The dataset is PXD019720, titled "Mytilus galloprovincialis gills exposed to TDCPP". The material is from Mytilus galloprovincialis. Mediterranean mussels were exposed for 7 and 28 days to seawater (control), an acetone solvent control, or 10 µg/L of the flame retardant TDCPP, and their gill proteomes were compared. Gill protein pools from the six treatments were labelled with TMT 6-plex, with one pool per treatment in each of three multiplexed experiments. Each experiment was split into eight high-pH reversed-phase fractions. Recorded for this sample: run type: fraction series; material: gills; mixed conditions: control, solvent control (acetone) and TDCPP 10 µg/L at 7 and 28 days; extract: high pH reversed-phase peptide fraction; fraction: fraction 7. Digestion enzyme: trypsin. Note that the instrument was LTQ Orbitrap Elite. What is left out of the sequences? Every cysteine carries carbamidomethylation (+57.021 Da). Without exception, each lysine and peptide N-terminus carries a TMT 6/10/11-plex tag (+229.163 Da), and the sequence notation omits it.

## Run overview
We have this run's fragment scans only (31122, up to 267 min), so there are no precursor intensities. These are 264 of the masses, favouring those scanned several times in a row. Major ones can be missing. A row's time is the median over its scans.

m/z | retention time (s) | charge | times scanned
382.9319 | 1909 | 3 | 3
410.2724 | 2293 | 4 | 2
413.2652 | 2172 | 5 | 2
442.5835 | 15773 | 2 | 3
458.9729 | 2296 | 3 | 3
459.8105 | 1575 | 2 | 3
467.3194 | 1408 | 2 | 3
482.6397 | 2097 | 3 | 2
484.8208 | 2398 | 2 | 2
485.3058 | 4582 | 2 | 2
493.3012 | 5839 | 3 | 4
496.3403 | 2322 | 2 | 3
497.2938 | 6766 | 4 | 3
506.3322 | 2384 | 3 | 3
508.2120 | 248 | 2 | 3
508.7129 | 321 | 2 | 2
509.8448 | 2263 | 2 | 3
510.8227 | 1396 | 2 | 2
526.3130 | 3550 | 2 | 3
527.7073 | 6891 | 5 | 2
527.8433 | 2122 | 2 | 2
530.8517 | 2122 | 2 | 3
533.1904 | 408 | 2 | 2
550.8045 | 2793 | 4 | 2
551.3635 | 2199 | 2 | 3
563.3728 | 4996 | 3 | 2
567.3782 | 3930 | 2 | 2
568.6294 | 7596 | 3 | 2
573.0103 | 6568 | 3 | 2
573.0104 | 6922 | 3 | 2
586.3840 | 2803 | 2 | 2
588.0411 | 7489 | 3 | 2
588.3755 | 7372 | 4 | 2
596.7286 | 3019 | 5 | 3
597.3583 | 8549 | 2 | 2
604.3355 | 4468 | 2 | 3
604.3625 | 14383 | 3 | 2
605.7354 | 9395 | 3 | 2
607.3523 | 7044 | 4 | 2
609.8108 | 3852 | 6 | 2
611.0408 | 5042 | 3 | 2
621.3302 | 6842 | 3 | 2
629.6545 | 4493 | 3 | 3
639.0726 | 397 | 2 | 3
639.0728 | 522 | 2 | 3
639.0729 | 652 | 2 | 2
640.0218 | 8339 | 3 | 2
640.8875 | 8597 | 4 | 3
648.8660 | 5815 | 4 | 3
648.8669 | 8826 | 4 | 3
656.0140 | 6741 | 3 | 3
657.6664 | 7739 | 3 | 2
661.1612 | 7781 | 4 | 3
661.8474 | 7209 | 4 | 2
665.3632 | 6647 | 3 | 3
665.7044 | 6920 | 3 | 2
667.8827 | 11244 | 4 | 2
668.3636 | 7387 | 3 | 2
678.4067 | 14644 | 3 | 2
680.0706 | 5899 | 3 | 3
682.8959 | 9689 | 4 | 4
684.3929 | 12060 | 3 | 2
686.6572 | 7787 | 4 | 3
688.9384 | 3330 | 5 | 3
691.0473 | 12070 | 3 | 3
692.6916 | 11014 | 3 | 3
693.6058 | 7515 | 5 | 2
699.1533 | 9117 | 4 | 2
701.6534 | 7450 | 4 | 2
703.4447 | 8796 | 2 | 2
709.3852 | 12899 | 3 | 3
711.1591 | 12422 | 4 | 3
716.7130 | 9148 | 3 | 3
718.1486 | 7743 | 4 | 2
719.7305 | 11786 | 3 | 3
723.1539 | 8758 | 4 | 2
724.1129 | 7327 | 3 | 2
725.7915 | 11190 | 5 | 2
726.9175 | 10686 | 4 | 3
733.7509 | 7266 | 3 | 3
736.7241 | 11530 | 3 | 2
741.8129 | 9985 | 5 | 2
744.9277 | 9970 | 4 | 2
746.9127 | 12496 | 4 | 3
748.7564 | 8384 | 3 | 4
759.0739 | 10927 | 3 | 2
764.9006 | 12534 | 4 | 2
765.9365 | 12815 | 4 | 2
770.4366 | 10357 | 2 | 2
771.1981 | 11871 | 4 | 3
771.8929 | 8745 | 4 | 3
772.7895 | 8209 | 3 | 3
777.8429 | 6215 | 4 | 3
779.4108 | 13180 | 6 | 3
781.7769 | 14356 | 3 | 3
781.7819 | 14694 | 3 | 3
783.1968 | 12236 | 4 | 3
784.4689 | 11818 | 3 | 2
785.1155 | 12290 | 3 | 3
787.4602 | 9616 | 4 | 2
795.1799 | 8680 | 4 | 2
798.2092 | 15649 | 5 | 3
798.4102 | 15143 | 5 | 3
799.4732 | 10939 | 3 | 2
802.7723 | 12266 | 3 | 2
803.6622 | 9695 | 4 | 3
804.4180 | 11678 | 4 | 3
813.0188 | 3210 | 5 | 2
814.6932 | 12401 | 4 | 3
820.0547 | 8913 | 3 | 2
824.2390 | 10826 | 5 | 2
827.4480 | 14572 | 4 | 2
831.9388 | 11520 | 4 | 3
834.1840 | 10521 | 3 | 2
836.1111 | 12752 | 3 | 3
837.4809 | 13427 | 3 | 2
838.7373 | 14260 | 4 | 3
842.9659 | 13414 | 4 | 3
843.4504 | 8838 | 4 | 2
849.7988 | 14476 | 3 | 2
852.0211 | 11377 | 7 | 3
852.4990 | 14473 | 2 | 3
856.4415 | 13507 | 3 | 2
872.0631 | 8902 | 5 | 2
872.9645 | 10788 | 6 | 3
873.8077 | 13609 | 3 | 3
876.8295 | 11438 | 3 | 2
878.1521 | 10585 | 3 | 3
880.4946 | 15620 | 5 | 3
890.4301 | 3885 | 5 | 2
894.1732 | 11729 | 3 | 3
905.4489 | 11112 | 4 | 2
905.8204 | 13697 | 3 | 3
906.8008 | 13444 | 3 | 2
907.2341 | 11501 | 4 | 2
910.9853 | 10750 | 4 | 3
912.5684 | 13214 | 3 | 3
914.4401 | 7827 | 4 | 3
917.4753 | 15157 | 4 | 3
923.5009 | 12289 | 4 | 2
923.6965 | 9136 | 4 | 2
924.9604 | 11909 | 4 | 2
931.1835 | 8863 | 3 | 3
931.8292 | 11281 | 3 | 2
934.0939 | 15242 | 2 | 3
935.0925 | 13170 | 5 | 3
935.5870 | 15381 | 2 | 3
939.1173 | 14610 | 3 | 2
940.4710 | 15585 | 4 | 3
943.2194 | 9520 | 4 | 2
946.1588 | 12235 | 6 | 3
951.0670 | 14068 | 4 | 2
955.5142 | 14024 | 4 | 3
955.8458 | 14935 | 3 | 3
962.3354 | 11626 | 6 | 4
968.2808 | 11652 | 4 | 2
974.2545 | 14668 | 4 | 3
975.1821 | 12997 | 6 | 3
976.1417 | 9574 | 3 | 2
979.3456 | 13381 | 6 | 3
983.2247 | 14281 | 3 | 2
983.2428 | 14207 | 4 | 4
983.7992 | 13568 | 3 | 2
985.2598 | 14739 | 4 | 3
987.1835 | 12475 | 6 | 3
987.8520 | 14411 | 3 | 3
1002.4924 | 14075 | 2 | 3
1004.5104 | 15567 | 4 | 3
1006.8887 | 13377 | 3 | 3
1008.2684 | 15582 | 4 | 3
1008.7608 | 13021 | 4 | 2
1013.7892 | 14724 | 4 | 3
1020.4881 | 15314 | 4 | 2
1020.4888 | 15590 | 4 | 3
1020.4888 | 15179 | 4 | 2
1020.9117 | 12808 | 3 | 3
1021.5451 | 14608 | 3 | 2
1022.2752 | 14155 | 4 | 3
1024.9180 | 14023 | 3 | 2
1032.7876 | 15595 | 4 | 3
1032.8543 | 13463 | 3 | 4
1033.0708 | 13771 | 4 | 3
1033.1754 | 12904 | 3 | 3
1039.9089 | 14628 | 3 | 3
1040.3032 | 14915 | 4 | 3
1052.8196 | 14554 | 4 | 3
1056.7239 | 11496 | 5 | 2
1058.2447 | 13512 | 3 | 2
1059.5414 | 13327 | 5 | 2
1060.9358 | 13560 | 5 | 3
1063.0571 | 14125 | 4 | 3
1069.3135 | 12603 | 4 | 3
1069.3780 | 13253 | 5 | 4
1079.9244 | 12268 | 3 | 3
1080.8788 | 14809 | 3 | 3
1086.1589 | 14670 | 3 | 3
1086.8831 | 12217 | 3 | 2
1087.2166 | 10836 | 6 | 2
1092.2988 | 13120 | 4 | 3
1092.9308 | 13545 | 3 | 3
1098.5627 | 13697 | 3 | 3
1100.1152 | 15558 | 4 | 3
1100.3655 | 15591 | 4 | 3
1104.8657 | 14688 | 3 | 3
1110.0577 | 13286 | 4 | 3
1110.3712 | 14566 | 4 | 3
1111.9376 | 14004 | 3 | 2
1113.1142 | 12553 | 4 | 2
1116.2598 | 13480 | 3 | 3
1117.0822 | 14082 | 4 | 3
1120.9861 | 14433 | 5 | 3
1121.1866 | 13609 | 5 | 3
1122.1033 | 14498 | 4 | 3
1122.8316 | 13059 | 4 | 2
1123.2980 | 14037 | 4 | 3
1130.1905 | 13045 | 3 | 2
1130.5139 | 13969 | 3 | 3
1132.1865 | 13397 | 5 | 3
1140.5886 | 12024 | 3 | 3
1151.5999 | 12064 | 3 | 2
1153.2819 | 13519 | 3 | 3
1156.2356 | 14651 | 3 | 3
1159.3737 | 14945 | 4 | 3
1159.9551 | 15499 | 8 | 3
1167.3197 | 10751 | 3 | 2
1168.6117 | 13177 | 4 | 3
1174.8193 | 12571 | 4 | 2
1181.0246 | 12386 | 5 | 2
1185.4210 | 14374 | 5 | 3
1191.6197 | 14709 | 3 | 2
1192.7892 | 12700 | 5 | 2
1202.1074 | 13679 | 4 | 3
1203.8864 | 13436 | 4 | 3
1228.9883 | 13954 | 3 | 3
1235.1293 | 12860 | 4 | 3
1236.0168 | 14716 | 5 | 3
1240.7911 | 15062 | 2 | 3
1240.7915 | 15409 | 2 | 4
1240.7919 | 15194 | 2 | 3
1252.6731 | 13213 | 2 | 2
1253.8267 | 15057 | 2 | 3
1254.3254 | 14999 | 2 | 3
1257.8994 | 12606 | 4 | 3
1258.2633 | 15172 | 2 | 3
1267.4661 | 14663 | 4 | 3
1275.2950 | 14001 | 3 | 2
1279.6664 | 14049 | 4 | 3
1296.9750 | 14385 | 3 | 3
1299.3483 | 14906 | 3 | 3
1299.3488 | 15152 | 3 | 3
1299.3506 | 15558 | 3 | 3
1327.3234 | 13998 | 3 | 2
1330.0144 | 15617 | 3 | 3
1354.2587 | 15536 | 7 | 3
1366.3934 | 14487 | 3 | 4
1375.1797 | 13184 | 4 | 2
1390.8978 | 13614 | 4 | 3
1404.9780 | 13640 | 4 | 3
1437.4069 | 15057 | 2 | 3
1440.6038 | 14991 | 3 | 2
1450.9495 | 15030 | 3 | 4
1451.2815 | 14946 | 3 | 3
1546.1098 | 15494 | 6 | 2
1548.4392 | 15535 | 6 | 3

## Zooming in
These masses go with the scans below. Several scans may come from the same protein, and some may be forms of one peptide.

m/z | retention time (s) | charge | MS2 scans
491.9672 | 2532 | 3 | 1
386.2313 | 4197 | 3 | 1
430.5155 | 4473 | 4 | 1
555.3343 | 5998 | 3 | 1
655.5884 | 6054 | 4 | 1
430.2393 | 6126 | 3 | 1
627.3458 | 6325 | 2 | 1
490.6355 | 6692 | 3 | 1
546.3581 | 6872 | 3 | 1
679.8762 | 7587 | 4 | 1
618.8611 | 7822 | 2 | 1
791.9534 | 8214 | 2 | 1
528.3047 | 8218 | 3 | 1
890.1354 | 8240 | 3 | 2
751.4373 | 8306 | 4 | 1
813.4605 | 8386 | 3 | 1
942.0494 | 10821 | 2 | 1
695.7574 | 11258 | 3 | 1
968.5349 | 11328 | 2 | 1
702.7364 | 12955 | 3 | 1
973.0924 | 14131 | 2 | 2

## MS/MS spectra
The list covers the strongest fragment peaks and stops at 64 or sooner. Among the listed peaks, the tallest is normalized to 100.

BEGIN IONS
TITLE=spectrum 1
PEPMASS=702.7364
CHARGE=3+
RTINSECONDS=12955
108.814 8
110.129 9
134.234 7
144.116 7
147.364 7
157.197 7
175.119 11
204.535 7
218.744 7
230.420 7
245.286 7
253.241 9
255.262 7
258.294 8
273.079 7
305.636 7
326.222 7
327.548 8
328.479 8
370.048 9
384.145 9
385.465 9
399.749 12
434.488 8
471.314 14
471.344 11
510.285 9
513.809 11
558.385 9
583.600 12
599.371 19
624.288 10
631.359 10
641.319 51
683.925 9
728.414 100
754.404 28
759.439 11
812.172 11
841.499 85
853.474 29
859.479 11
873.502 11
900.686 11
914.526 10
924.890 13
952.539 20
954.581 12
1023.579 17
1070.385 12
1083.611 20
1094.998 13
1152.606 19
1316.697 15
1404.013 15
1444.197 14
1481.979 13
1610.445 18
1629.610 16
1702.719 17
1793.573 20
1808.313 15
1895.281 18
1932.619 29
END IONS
Annotated peaks: {"y_1 +R": 175.119, "y_5": 641.319, "y_6 +L": 754.404, "y_7 +V": 853.474, "y_8 +V": 952.539, "y_9 +A": 1023.579, "b_2 +QI": 471.314, "b_3 +Q": 599.371, "b_4 +E": 728.414, "b_5 +L": 841.499, "b_6 +I": 954.581, "y_5-NH3": 624.288}
Putative peptide: QIQELIEAVVLPMTHR
Certainty: 0.99

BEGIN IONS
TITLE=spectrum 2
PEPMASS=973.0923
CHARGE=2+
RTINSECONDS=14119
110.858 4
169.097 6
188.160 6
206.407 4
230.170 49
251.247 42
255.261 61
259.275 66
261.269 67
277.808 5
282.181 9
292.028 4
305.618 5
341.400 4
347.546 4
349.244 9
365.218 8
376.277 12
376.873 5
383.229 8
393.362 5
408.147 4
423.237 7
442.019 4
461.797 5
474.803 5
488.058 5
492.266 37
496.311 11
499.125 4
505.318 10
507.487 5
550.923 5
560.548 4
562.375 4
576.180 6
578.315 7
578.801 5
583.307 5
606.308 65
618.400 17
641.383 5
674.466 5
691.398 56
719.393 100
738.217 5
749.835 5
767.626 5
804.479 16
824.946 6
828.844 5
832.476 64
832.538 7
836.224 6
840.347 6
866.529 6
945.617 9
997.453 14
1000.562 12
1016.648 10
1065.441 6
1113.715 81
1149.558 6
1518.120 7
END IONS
Annotated peaks: {"y_1 +K": 376.277, "y_2 +E": 505.318, "y_3 +L": 618.400, "y_5 +TI": 832.538, "y_6 +L": 945.617, "y_7 +A": 1016.648, "y_8 +P": 1113.715, "b_2 +FD": 492.266, "b_3 +N": 606.308, "b_4 +L": 719.393, "b_5 +I": 832.476, "b_7 +PA": 1000.562, "a_1": 349.244, "a_3": 578.315, "a_4": 691.398, "a_5": 804.479, "internal PA": 169.097, "internal IPA": 282.181, "internal PALT": 383.229, "internal PALTI": 496.311, "cleaved tag": 230.170}
Putative peptide: FDNLIPALTILEK
Certainty: 0.99

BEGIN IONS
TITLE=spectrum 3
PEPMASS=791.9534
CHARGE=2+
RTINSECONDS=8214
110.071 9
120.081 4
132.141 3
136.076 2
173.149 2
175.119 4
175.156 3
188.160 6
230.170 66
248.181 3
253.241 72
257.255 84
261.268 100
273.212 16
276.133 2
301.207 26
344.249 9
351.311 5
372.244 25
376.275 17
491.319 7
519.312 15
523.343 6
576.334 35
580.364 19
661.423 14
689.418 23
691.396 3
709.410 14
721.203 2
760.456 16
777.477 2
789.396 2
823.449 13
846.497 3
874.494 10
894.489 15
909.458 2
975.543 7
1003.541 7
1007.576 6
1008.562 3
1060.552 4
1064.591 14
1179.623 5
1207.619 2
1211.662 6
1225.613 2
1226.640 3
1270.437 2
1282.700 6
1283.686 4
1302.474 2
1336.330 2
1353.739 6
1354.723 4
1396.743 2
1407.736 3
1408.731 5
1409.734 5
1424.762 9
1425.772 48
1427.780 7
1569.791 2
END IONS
Annotated peaks: {"y_1 +K": 376.275, "y_2 +F": 523.343, "y_3 +G": 580.364, "y_4 +E": 709.410, "y_5 +N": 823.449, "y_6 +A": 894.489, "y_7 +L": 1007.576, "y_8 +G": 1064.591, "y_9 +F": 1211.662, "y_10 +A": 1282.700, "b_1 +A": 301.207, "b_2 +A": 372.244, "b_3 +F": 519.312, "b_4 +G": 576.334, "b_5 +L": 689.418, "b_6 +A": 760.456, "b_7 +N": 874.494, "b_8 +E": 1003.541, "b_9 +G": 1060.552, "b_10 +F": 1207.619, "y_4-H2O": 691.396, "a_1": 273.212, "a_2": 344.249, "a_3": 491.319, "a_5": 661.423, "a_7": 846.497, "a_8": 975.543, "internal AFG": 276.133, "imm(F)": 120.081, "cleaved tag": 230.170}
Putative peptide: AAFGLANEGFK
Certainty: 0.99

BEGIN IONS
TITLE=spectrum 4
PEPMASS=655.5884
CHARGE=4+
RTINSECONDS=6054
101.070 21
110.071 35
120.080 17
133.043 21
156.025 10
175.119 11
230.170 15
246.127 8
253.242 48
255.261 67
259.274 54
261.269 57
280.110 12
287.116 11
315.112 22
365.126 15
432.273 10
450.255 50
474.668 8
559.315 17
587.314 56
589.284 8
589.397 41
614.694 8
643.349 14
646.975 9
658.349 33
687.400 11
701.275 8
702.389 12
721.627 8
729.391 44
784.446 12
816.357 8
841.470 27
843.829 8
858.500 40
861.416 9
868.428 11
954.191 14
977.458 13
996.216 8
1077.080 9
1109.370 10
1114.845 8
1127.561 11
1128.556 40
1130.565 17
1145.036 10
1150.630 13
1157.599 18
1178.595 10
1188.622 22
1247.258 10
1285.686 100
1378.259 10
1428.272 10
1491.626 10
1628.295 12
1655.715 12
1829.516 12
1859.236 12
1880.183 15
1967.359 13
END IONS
Annotated peaks: {"y_1 +R": 175.119, "y_3 +GK": 589.397, "y_6 +GPD": 858.500, "y_10": 1285.686, "y_10^2": 643.349, "b_2 +YG": 450.255, "b_3 +H": 587.314, "b_4 +A": 658.349, "b_5 +A": 729.391, "y_4-NH3": 687.400, "y_5-NH3": 784.446, "y_6-NH3": 841.470, "a_3": 559.315, "internal PGC": 315.112, "internal CFG": 365.126, "imm(Q)": 101.070, "imm(H)": 110.071, "imm(F)": 120.080, "imm(C(cam))": 133.043, "cleaved tag": 230.170}
Putative peptide: YGHAACFGLQPGCIGPDGKR
Certainty: 0.90

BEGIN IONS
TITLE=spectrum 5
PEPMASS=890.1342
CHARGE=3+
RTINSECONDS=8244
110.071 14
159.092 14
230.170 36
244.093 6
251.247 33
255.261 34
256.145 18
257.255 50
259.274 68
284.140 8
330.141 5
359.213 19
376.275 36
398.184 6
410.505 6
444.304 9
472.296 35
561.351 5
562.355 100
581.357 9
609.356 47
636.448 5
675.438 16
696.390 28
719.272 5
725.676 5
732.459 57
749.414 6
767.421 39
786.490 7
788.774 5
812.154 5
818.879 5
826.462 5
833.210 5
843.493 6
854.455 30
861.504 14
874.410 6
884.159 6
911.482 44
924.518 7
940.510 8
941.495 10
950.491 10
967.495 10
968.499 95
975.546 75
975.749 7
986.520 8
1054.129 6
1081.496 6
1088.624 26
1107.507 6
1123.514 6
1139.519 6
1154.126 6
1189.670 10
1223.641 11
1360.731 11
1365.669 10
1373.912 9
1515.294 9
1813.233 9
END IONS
Annotated peaks: {"y_1 +K": 376.275, "y_2 +W": 562.355, "y_3 +I": 675.438, "y_4 +G": 732.459, "y_5 +E": 861.504, "y_6 +N": 975.546, "y_7 +I": 1088.624, "y_8 +T": 1189.670, "y_10 +GN": 1360.731, "b_1 +E": 359.213, "b_2 +I": 472.296, "b_3 +H": 609.356, "b_4 +S": 696.390, "b_5 +A": 767.421, "b_6 +S": 854.455, "b_7 +G": 911.482, "b_8 +G": 968.499, "b_12": 1365.669, "y_5-H2O": 843.493, "b_5-H2O": 749.414, "b_8-H2O": 950.491, "a_2": 444.304, "a_3": 581.357, "a_6": 826.462, "a_8": 940.510, "internal NE": 244.093, "internal PW-CO": 256.145, "internal PW": 284.140, "internal GGNT": 330.141, "internal GGPW": 398.184, "imm(H)": 110.071, "imm(W)": 159.092, "cleaved tag": 230.170}
Putative peptide: EIHSASGGPWGGNTINEGIWK
Certainty: 0.99

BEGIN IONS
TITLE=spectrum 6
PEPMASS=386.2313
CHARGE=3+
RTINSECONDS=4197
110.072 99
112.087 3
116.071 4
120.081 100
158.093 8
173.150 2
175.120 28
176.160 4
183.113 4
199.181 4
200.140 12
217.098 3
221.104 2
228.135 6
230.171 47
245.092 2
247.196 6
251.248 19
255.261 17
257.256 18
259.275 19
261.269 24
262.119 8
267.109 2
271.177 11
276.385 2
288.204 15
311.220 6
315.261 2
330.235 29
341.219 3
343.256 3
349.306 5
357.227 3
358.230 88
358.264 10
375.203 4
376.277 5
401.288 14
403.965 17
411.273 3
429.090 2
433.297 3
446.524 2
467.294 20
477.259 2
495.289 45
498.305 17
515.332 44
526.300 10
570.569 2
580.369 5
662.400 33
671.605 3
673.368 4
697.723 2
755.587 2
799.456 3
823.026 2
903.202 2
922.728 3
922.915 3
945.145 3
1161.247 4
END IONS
Annotated peaks: {"y_1 +R": 175.120, "y_2 +L": 288.204, "y_3 +L": 401.288, "y_4 +N": 515.332, "y_5 +F": 662.400, "y_6 +H": 799.456, "b_1 +Q": 358.230, "b_2 +H": 495.289, "y_1-NH3": 158.093, "y_2-NH3": 271.177, "y_4-NH3": 498.305, "a_1": 330.235, "a_2": 467.294, "internal NL-CO": 200.140, "internal NL": 228.135, "internal FN": 262.119, "internal NLL": 341.219, "internal FNL": 375.203, "imm(H)": 110.072, "imm(R-NH3)": 112.087, "imm(F)": 120.081, "cleaved tag": 230.171}
Putative peptide: QHFNLLR
Certainty: 0.99

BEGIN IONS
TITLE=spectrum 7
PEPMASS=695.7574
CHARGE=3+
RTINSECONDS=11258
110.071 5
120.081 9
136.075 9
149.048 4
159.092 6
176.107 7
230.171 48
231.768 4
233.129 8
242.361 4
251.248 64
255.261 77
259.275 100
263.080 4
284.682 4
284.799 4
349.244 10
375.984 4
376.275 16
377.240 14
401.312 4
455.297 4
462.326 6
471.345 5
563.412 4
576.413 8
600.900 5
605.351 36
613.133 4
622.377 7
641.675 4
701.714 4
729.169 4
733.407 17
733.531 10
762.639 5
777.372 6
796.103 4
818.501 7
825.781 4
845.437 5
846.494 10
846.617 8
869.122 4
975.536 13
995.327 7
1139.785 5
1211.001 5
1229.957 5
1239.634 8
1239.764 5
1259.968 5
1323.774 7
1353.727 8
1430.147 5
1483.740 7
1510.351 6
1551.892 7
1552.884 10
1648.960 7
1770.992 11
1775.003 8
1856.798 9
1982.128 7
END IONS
Annotated peaks: {"y_1 +K": 376.275, "y_2 +K": 733.531, "y_3 +L": 846.617, "y_6 +ETY": 1239.764, "b_1 +F": 377.240, "b_3 +LD": 605.351, "b_4 +Q": 733.407, "b_5 +L": 846.494, "b_6 +E": 975.536, "b_8 +TY": 1239.634, "a_1": 349.244, "a_2": 462.326, "a_5": 818.501, "imm(F)": 120.081, "imm(Y)": 136.075, "cleaved tag": 230.171}
Putative peptide: FLDQLETYLKK
Certainty: 0.99

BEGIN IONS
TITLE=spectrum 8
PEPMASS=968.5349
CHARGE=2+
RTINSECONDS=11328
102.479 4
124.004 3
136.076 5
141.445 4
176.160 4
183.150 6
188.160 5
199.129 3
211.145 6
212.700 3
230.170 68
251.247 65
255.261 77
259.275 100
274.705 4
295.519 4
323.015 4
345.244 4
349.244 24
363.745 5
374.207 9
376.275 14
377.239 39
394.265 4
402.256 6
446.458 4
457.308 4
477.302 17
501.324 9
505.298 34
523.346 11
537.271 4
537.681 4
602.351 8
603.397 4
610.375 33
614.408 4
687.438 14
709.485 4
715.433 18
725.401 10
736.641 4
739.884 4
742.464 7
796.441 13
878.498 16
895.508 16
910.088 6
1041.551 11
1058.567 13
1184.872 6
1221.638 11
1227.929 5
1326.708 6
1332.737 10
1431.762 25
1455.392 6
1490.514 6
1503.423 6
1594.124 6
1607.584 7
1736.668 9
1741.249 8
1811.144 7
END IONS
Annotated peaks: {"y_1 +K": 376.275, "y_2 +F": 523.346, "y_3 +S": 610.375, "y_4 +D": 725.401, "y_5 +A": 796.441, "y_6 +V": 895.508, "y_7 +Y": 1058.567, "y_8 +Y": 1221.638, "y_10 +PI": 1431.762, "b_1 +F": 377.239, "b_2 +Q": 505.298, "b_3 +P": 602.351, "b_4 +I": 715.433, "b_5 +Y": 878.498, "b_6 +Y": 1041.551, "b_9 +VAD": 1326.708, "a_1": 349.244, "a_2": 477.302, "a_4": 687.438, "internal PIY": 374.207, "internal PIYY": 537.271, "imm(Y)": 136.076, "cleaved tag": 230.170}
Putative peptide: FQPIYYVADSFK
Certainty: 0.99

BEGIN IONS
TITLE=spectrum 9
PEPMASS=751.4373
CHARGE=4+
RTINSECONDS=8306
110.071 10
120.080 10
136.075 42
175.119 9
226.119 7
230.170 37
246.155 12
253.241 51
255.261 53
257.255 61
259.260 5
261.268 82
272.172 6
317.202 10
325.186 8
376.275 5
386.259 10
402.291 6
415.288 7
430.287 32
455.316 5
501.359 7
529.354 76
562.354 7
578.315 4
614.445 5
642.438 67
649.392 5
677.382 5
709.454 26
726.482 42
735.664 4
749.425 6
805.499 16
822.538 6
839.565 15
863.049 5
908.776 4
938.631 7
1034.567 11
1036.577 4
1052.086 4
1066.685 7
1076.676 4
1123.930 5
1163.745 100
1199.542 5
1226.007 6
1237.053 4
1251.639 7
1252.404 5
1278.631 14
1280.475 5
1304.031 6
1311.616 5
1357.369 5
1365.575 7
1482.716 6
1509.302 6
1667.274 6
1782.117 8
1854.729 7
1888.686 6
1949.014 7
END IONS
Annotated peaks: {"y_1 +R": 175.119, "y_2 +P": 272.172, "y_4 +PK": 726.482, "y_5 +I": 839.565, "y_6 +V": 938.631, "y_7 +Q": 1066.685, "y_8 +P": 1163.745, "y_11^2 +FGK": 863.049, "b_1 +S": 317.202, "b_2 +L": 430.287, "b_3 +V": 529.354, "b_4 +I": 642.438, "b_5 +Y": 805.499, "b_7 +ND": 1034.567, "b_9 +ED": 1278.631, "b_11 +FG": 1482.716, "y_4-NH3": 709.454, "y_5-NH3": 822.538, "a_2": 402.291, "a_3": 501.359, "a_4": 614.445, "internal PQ": 226.119, "internal PQV": 325.186, "internal GK": 415.288, "internal KP": 455.316, "internal FGK": 562.354, "internal DFGK": 677.382, "imm(F)": 120.080, "imm(Y)": 136.075, "cleaved tag": 230.170}
Putative peptide: SLVIYNDEDFGKPQVIPKPR
Certainty: 0.99

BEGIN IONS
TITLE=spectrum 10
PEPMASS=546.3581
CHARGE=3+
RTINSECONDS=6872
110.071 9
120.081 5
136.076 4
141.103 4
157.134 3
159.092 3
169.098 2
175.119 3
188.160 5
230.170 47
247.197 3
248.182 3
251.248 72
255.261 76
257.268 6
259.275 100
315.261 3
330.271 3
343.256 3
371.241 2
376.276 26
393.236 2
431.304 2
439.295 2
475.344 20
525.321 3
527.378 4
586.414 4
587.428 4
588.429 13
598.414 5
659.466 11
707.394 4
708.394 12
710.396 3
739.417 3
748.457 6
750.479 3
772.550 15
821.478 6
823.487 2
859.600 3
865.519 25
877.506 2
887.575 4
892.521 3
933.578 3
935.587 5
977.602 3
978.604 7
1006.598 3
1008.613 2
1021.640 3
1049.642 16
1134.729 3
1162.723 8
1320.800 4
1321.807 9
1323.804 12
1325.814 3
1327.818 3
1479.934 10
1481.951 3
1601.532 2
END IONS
Annotated peaks: {"y_1 +K": 376.276, "y_2 +V": 475.344, "y_3 +L": 588.429, "y_4 +A": 659.466, "y_5 +L": 772.550, "y_6 +D": 887.575, "b_1 +K": 587.428, "b_3 +YD": 865.519, "b_4 +L": 978.604, "b_5 +A": 1049.642, "b_5^2": 525.321, "b_6 +L": 1162.723, "a_5": 1021.640, "a_6": 1134.729, "imm(Y)": 136.076, "cleaved tag": 230.170}
Putative peptide: KYDLALVK
Certainty: 0.99

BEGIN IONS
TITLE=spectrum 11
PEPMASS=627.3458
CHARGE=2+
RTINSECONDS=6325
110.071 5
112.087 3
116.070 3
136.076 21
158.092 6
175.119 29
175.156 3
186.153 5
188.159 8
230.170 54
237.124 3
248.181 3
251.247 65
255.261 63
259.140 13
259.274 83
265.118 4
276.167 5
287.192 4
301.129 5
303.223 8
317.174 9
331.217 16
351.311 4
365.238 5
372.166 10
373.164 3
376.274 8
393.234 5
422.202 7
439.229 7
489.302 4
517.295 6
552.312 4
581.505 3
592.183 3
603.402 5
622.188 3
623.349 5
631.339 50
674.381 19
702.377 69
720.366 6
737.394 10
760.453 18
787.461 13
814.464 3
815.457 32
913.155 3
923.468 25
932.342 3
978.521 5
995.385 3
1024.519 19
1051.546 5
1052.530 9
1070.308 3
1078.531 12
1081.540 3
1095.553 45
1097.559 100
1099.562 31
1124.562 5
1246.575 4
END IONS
Annotated peaks: {"y_1 +R": 175.119, "y_2 +T": 276.167, "y_3 +Y": 439.229, "y_4 +I": 552.312, "y_5 +A": 623.349, "y_6 +N": 737.394, "y_7 +W": 923.468, "b_1 +T": 331.217, "b_2 +W": 517.295, "b_3 +N": 631.339, "b_4 +A": 702.377, "b_5 +I": 815.457, "b_6 +Y": 978.521, "y_1-NH3": 158.092, "y_2-NH3": 259.140, "y_3-NH3": 422.202, "y_6-NH3": 720.366, "a_1": 303.223, "a_2": 489.302, "a_4": 674.381, "a_5": 787.461, "internal WNA": 372.166, "imm(R-NH3)": 112.087, "imm(Y)": 136.076, "cleaved tag": 230.170}
Putative peptide: TWNAIYTR
Certainty: 0.99

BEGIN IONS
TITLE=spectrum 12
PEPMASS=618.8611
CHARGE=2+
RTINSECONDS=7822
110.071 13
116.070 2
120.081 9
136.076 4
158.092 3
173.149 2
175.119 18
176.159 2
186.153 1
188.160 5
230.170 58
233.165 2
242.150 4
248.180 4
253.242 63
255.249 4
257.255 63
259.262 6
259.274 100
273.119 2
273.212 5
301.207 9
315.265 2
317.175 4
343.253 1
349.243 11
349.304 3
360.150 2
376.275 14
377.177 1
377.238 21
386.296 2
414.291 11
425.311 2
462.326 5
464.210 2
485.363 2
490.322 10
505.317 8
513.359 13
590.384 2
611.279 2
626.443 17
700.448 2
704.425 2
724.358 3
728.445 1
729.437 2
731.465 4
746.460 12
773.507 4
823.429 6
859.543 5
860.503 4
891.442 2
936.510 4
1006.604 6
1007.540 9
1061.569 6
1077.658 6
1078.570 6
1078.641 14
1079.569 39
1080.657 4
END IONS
Annotated peaks: {"y_1 +R": 175.119, "y_3 +SD": 377.177, "y_4 +S": 464.210, "y_5 +F": 611.279, "y_6 +L": 724.358, "y_7 +V": 823.429, "y_8 +I": 936.510, "b_1 +A": 301.207, "b_2 +I": 414.291, "b_3 +V": 513.359, "b_4 +L": 626.443, "b_5 +F": 773.507, "y_1-NH3": 158.092, "y_2-NH3": 273.119, "y_3-NH3": 360.150, "a_1": 273.212, "a_2": 386.296, "a_3": 485.363, "imm(F)": 120.081, "cleaved tag": 230.170}
Putative peptide: AIVLFSSDR
Certainty: 0.99

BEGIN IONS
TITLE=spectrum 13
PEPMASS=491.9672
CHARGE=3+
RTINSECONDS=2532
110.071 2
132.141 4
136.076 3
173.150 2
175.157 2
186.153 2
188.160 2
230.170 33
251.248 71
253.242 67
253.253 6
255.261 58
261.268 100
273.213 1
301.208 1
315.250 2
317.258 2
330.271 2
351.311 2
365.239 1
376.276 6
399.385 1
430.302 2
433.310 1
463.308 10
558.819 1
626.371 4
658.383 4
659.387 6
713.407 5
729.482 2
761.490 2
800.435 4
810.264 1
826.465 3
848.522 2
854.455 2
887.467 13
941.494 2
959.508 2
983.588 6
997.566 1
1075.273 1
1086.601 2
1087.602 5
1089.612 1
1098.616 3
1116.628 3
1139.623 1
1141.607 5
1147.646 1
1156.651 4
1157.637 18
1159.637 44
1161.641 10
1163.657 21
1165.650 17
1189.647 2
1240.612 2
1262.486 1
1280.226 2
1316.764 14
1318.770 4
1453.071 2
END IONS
Annotated peaks: {"y_1 +K": 376.276, "y_2 +S": 463.308, "y_3 +Y": 626.371, "y_4 +S": 713.407, "y_5 +S": 800.435, "y_6 +S": 887.467, "b_3 +KSS": 761.490, "b_4 +S": 848.522, "b_6 +YS": 1098.616, "imm(Y)": 136.076, "cleaved tag": 230.170}
Putative peptide: KSSSYSK
Certainty: 0.90

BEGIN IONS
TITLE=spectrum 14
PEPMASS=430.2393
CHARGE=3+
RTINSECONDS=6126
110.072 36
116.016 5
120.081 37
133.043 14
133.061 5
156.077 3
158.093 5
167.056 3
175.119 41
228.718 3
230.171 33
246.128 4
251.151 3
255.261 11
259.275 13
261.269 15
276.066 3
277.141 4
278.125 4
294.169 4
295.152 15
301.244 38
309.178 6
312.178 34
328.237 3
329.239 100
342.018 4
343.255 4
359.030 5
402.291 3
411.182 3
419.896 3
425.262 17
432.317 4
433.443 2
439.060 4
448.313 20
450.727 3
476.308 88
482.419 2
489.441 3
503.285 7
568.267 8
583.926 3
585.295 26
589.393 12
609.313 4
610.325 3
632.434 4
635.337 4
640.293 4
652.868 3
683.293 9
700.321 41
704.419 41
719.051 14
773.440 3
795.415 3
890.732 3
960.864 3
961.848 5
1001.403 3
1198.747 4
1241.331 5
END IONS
Annotated peaks: {"y_1 +R": 175.119, "y_2 +H": 312.178, "y_3 +L": 425.262, "y_4 +C": 585.295, "y_5 +D": 700.321, "b_1 +V": 329.239, "b_2 +F": 476.308, "b_3 +I": 589.393, "b_4 +D": 704.419, "y_1-NH3": 158.093, "y_2-H2O": 294.169, "y_2-NH3": 295.152, "y_4-NH3": 568.267, "y_5-NH3": 683.293, "a_1": 301.244, "a_2": 448.313, "internal LH": 251.151, "internal DC": 276.066, "internal CLH": 411.182, "imm(H)": 110.072, "imm(F)": 120.081, "imm(C(cam))": 133.043, "cleaved tag": 230.171}
Putative peptide: VFIDCLHR
Certainty: 0.99

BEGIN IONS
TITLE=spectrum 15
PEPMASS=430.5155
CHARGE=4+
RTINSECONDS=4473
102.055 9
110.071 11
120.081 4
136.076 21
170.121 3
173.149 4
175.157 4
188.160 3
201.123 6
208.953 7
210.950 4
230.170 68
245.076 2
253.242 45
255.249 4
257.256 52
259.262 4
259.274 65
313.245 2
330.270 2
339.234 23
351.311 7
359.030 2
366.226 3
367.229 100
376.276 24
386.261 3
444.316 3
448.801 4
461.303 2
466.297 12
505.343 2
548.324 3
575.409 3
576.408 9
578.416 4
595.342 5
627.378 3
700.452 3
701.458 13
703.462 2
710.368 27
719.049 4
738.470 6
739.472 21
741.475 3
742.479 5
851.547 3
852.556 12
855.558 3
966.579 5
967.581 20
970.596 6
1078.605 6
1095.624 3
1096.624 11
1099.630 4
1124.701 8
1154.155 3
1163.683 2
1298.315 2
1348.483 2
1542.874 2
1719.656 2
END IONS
Annotated peaks: {"y_1 +K": 376.276, "y_3^2 +YK": 448.801, "y_4^2 +L": 505.343, "y_5 +D": 1124.701, "y_6^2 +E": 627.378, "b_1 +H": 367.229, "b_2 +V": 466.297, "b_3 +E": 595.342, "b_4 +D": 710.368, "a_1": 339.234, "imm(E)": 102.055, "imm(H)": 110.071, "imm(Y)": 136.076, "cleaved tag": 230.170}
Putative peptide: HVEDLYKK
Certainty: 0.99

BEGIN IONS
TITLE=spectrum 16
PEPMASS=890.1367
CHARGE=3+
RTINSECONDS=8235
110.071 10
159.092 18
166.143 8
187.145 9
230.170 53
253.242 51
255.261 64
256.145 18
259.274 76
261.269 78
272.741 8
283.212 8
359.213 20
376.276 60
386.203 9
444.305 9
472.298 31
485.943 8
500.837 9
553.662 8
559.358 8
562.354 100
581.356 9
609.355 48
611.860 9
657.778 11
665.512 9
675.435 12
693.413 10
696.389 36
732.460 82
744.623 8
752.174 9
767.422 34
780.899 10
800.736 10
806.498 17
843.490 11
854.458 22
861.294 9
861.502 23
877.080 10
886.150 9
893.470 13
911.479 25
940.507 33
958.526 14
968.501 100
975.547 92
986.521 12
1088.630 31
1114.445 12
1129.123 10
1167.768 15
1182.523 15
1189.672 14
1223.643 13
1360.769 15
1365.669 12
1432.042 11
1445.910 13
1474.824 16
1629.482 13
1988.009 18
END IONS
The same precursor as scan 5 and at about the same time. Shared peaks include scan 5's y_1, y_2, y_3, y_4, y_5, y_6, y_7 and y_8.
Annotated peaks: {"y_1 +K": 376.276, "y_2 +W": 562.354, "y_3 +I": 675.435, "y_4 +G": 732.460, "y_5 +E": 861.502, "y_6 +N": 975.547, "y_7 +I": 1088.630, "y_8 +T": 1189.672, "b_1 +E": 359.213, "b_2 +I": 472.298, "b_3 +H": 609.355, "b_4 +S": 696.389, "b_5 +A": 767.422, "b_6 +S": 854.458, "b_7 +G": 911.479, "b_8 +G": 968.501, "b_12": 1365.669, "y_5-H2O": 843.490, "y_6-NH3": 958.526, "b_7-H2O": 893.470, "a_2": 444.305, "a_3": 581.356, "a_8": 940.507, "internal GNTI": 386.203, "imm(H)": 110.071, "imm(W)": 159.092, "cleaved tag": 230.170}
Putative peptide: EIHSASGGPWGGNTINEGIWK
Certainty: 0.99

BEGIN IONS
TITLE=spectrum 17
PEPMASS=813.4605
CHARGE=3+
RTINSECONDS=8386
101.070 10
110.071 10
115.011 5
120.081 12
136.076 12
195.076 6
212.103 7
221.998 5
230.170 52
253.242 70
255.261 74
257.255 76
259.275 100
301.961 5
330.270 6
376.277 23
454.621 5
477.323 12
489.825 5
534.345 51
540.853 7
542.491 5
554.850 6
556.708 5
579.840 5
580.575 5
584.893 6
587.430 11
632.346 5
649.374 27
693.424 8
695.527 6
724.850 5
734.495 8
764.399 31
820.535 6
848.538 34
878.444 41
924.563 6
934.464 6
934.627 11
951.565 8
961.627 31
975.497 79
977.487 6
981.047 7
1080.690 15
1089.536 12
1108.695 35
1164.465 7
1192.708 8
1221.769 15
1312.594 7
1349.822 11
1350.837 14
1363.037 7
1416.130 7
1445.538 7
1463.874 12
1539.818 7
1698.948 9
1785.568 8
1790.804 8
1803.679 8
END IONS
Annotated peaks: {"y_1 +K": 376.277, "y_2 +T": 477.323, "y_3 +G": 534.345, "y_4 +N(deam)": 649.374, "y_5 +D": 764.399, "y_6 +N": 878.444, "y_7 +P": 975.497, "y_8 +N": 1089.536, "b_1 +K": 587.430, "b_2 +F": 734.495, "b_3 +N": 848.538, "b_4 +L": 961.627, "b_5 +F": 1108.695, "b_5^2": 554.850, "b_6 +L": 1221.769, "b_7 +Q": 1349.822, "b_8 +N": 1463.874, "y_4-NH3": 632.346, "a_3": 820.535, "internal NP": 212.103, "imm(Q)": 101.070, "imm(F)": 120.081, "cleaved tag": 230.170, "b_7 M+1": 1350.837}
Putative peptide: KFNLFLQNPNDN(deam)GTK
Certainty: 0.99

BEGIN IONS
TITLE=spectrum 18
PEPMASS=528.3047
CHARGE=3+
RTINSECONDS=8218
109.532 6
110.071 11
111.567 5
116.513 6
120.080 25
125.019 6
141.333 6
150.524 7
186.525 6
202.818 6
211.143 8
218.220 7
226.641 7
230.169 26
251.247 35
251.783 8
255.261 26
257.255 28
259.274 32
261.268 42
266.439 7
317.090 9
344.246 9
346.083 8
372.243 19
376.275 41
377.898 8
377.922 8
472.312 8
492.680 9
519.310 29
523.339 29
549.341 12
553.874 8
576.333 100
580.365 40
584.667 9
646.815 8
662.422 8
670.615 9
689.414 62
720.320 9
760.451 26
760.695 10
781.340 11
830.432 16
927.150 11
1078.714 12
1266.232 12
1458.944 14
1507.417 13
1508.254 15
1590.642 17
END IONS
The same neutral mass as scan 3, at another charge and at about the same time. Recurring here: scan 3's b_2, b_3, b_4, b_5, b_6, y_1, y_2 and y_3.
Annotated peaks: {"y_1 +K": 376.275, "y_2 +F": 523.339, "y_3 +G": 580.365, "b_2 +AA": 372.243, "b_3 +F": 519.310, "b_4 +G": 576.333, "b_5 +L": 689.414, "b_6 +A": 760.451, "a_2": 344.246, "imm(F)": 120.080, "cleaved tag": 230.169}
Putative peptide: AAFGLANEGFK
Certainty: 0.99

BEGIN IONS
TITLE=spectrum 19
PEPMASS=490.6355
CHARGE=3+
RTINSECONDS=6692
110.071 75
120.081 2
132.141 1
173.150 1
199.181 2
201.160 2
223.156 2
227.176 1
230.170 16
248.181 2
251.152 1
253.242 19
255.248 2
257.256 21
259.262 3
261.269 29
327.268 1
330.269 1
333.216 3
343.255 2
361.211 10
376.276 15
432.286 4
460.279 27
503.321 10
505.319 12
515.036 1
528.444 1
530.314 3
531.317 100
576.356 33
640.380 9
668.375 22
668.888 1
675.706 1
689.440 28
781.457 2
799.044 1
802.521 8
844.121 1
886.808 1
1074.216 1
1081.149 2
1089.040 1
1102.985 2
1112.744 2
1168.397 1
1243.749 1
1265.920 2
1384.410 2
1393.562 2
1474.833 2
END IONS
Annotated peaks: {"y_1 +K": 376.276, "y_2 +E": 505.319, "y_3 +A": 576.356, "y_4 +L": 689.440, "y_5 +L": 802.521, "b_1 +M": 361.211, "b_2 +V": 460.279, "b_3 +A": 531.317, "b_4 +H": 668.375, "b_5 +L": 781.457, "a_1": 333.216, "a_2": 432.286, "a_3": 503.321, "a_4": 640.380, "internal LL-CO": 199.181, "internal HL-CO": 223.156, "internal LL": 227.176, "internal HL": 251.152, "imm(H)": 110.071, "cleaved tag": 230.170}
Putative peptide: MVAHLLAEK
Certainty: 0.99

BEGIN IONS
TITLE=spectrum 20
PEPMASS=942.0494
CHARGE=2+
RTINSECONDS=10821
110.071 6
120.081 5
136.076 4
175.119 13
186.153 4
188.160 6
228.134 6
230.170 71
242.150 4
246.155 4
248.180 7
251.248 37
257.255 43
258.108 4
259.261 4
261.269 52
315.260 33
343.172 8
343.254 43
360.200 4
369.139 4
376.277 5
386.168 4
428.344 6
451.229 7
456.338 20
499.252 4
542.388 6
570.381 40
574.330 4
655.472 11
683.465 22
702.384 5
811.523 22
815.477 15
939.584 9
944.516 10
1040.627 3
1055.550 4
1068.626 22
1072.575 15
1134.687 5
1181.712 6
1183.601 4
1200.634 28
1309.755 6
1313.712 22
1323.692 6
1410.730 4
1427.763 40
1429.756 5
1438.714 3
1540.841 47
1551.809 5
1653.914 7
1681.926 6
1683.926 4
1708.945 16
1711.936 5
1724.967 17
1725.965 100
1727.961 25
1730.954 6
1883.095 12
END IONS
Annotated peaks: {"y_1 +R": 175.119, "y_2 +A": 246.155, "y_3 +N": 360.200, "y_5 +TL": 574.330, "y_6 +Q": 702.384, "y_7 +L": 815.477, "y_8 +E": 944.516, "y_9 +Q": 1072.575, "y_10 +Q": 1200.634, "y_11 +I": 1313.712, "y_12 +N": 1427.763, "y_13 +L": 1540.841, "b_1 +L": 343.254, "b_2 +L": 456.338, "b_3 +N": 570.381, "b_4 +I": 683.465, "b_5 +Q": 811.523, "b_6 +Q": 939.584, "b_7 +E": 1068.626, "b_8 +L": 1181.712, "b_9 +Q": 1309.755, "y_3-NH3": 343.172, "y_9-NH3": 1055.550, "y_10-NH3": 1183.601, "y_12-NH3": 1410.730, "a_1": 315.260, "a_2": 428.344, "a_3": 542.388, "a_4": 655.472, "a_7": 1040.627, "precursor": 1883.095, "internal LN": 228.134, "internal IQ": 242.150, "internal QE": 258.108, "internal QQE": 386.168, "internal IQQE": 499.252, "cleaved tag": 230.170}
Putative peptide: LLNIQQELQTLNAR
Certainty: 0.99

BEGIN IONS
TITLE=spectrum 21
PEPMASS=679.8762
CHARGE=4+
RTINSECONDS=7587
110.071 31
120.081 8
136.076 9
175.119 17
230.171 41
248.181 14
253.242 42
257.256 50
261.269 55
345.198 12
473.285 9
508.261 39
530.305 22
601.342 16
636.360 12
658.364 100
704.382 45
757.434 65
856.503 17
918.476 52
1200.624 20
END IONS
Annotated peaks: {"y_1 +R": 175.119, "y_5": 473.285, "y_6 +G": 530.305, "y_7 +A": 601.342, "y_8 +G": 658.364, "y_9 +V": 757.434, "y_10 +V": 856.503, "b_1 +D": 345.198, "b_2 +Y": 508.261, "b_4 +PV": 704.382, "b_6 +VD": 918.476, "internal KYD": 636.360, "imm(H)": 110.071, "imm(Y)": 136.076, "cleaved tag": 230.171}
Putative peptide: DYPVVDHKYDAVVVGAGGAGLR
Certainty: 0.99

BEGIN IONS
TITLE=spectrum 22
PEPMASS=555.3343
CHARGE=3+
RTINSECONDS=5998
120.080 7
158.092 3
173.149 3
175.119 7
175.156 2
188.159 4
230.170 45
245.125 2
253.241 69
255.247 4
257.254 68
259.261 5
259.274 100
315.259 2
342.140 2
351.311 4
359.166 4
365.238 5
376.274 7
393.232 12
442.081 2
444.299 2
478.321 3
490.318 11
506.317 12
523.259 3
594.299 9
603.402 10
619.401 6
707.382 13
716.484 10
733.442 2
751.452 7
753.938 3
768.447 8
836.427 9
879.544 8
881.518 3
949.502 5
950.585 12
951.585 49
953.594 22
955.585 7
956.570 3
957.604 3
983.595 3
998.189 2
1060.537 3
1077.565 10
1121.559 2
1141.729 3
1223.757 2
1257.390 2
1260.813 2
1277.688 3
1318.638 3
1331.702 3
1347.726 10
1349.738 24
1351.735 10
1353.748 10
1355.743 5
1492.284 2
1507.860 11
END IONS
Annotated peaks: {"y_1 +R": 175.119, "y_4 +FNS": 523.259, "y_5 +A": 594.299, "y_6 +I": 707.382, "y_7 +E": 836.427, "y_8 +L": 949.502, "y_9 +Q": 1077.565, "b_4": 957.604, "b_6 +IA": 1141.729, "y_1-NH3": 158.092, "y_2-NH3": 245.125, "y_3-NH3": 359.166, "y_9-NH3": 1060.537, "imm(F)": 120.080, "cleaved tag": 230.170}
Putative peptide: KQLEIAFNSR
Certainty: 0.90

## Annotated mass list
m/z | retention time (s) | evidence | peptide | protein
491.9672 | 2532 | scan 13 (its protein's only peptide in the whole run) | KSSSYSK | Splicing factor, arginine/serine-rich 7 (A0A8B6DCD8) (rests on one peptide)
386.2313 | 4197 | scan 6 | QHFNLLR | Pericentriolar material 1 protein (A0A8B6DK06)
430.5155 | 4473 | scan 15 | HVEDLYKK | CLIC N-terminal domain-containing protein (A0A8B6C045)
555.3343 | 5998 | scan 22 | KQLEIAFNSR | Patched 1 (A0A8B6DY98)
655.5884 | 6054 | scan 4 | YGHAACFGLQPGCIGPDGKR | Patched 1 (A0A8B6DY98)
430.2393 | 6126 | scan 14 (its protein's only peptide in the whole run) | VFIDCLHR | Phospholipase A2 (A0A8B6EZL4) (rests on one peptide)
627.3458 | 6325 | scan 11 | TWNAIYTR | phenylalanine 4-monooxygenase (A0A8B6G0G5)
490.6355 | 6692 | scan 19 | MVAHLLAEK | CLIC N-terminal domain-containing protein (A0A8B6C045)
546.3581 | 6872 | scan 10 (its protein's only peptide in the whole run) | KYDLALVK | Uncharacterized protein (A0A8B6GVM5) (rests on one peptide)
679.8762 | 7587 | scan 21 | DYPVVDHKYDAVVVGAGGAGLR | Succinate dehydrogenase (Ubiquinone) flavoprotein subunit (A0A8B6D2H6)
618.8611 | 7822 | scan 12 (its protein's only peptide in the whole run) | AIVLFSSDR | COUP transcription factor 2 (A0A8B6CBL8) (rests on one peptide)
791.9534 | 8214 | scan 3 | AAFGLANEGFK | Succinate dehydrogenase (Ubiquinone) flavoprotein subunit (A0A8B6D2H6)
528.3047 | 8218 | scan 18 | AAFGLANEGFK | Succinate dehydrogenase (Ubiquinone) flavoprotein subunit (A0A8B6D2H6)
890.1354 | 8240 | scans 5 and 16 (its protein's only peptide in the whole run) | EIHSASGGPWGGNTINEGIWK | PH domain-containing protein (A0A8B6GK12) (rests on one peptide)
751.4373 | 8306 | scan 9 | SLVIYNDEDFGKPQVIPKPR | Translin-associated factor X-interacting protein 1 N-terminal domain-containing protein (A0A8B6CKC8)
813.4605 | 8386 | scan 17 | KFNLFLQNPNDN(deam)GTK | CLIC N-terminal domain-containing protein (A0A8B6C045)
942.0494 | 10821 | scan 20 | LLNIQQELQTLNAR | Pericentriolar material 1 protein (A0A8B6DK06)
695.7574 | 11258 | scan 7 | FLDQLETYLKK | Translin-associated factor X-interacting protein 1 N-terminal domain-containing protein (A0A8B6CKC8)
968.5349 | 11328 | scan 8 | FQPIYYVADSFK | phenylalanine 4-monooxygenase (A0A8B6G0G5)
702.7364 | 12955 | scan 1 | QIQELIEAVVLPMTHR | 26S proteasome regulatory subunit T5 (A0A8B6BI87)
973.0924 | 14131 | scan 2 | FDNLIPALTILEK | phenylalanine 4-monooxygenase (A0A8B6G0G5)

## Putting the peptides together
- Scans 2, 8 and 11: 3 peptides of phenylalanine 4-monooxygenase (MGAL_10B034355, A0A8B6G0G5). These scans cover residues 25-37, 158-165 and 354-365 of its 428 residues.
- Scans 3, 18 and 21: 2 peptides of Succinate dehydrogenase (Ubiquinone) flavoprotein subunit (MGAL_10B018239, A0A8B6D2H6). These scans cover residues 57-89 of its 442 residues.
- Scans 4 and 22: 2 peptides of Patched 1 (MGAL_10B005736, A0A8B6DY98). These scans cover residues 1197-1206 and 1381-1400 of its 1638 residues.
- Scans 6 and 20: 2 peptides of Pericentriolar material 1 protein (MGAL_10B075933, A0A8B6DK06). These scans cover residues 446-452 and 762-775 of its 1646 residues.
- Scans 7 and 9: 2 peptides of Translin-associated factor X-interacting protein 1 N-terminal domain-containing protein (MGAL_10B065415, A0A8B6CKC8). These scans cover residues 84-114 of its 386 residues.
- Scans 15, 17 and 19: 3 peptides of CLIC N-terminal domain-containing protein (MGAL_10B092320A, A0A8B6C045). These scans cover residues 43-51 and 133-154 of its 278 residues.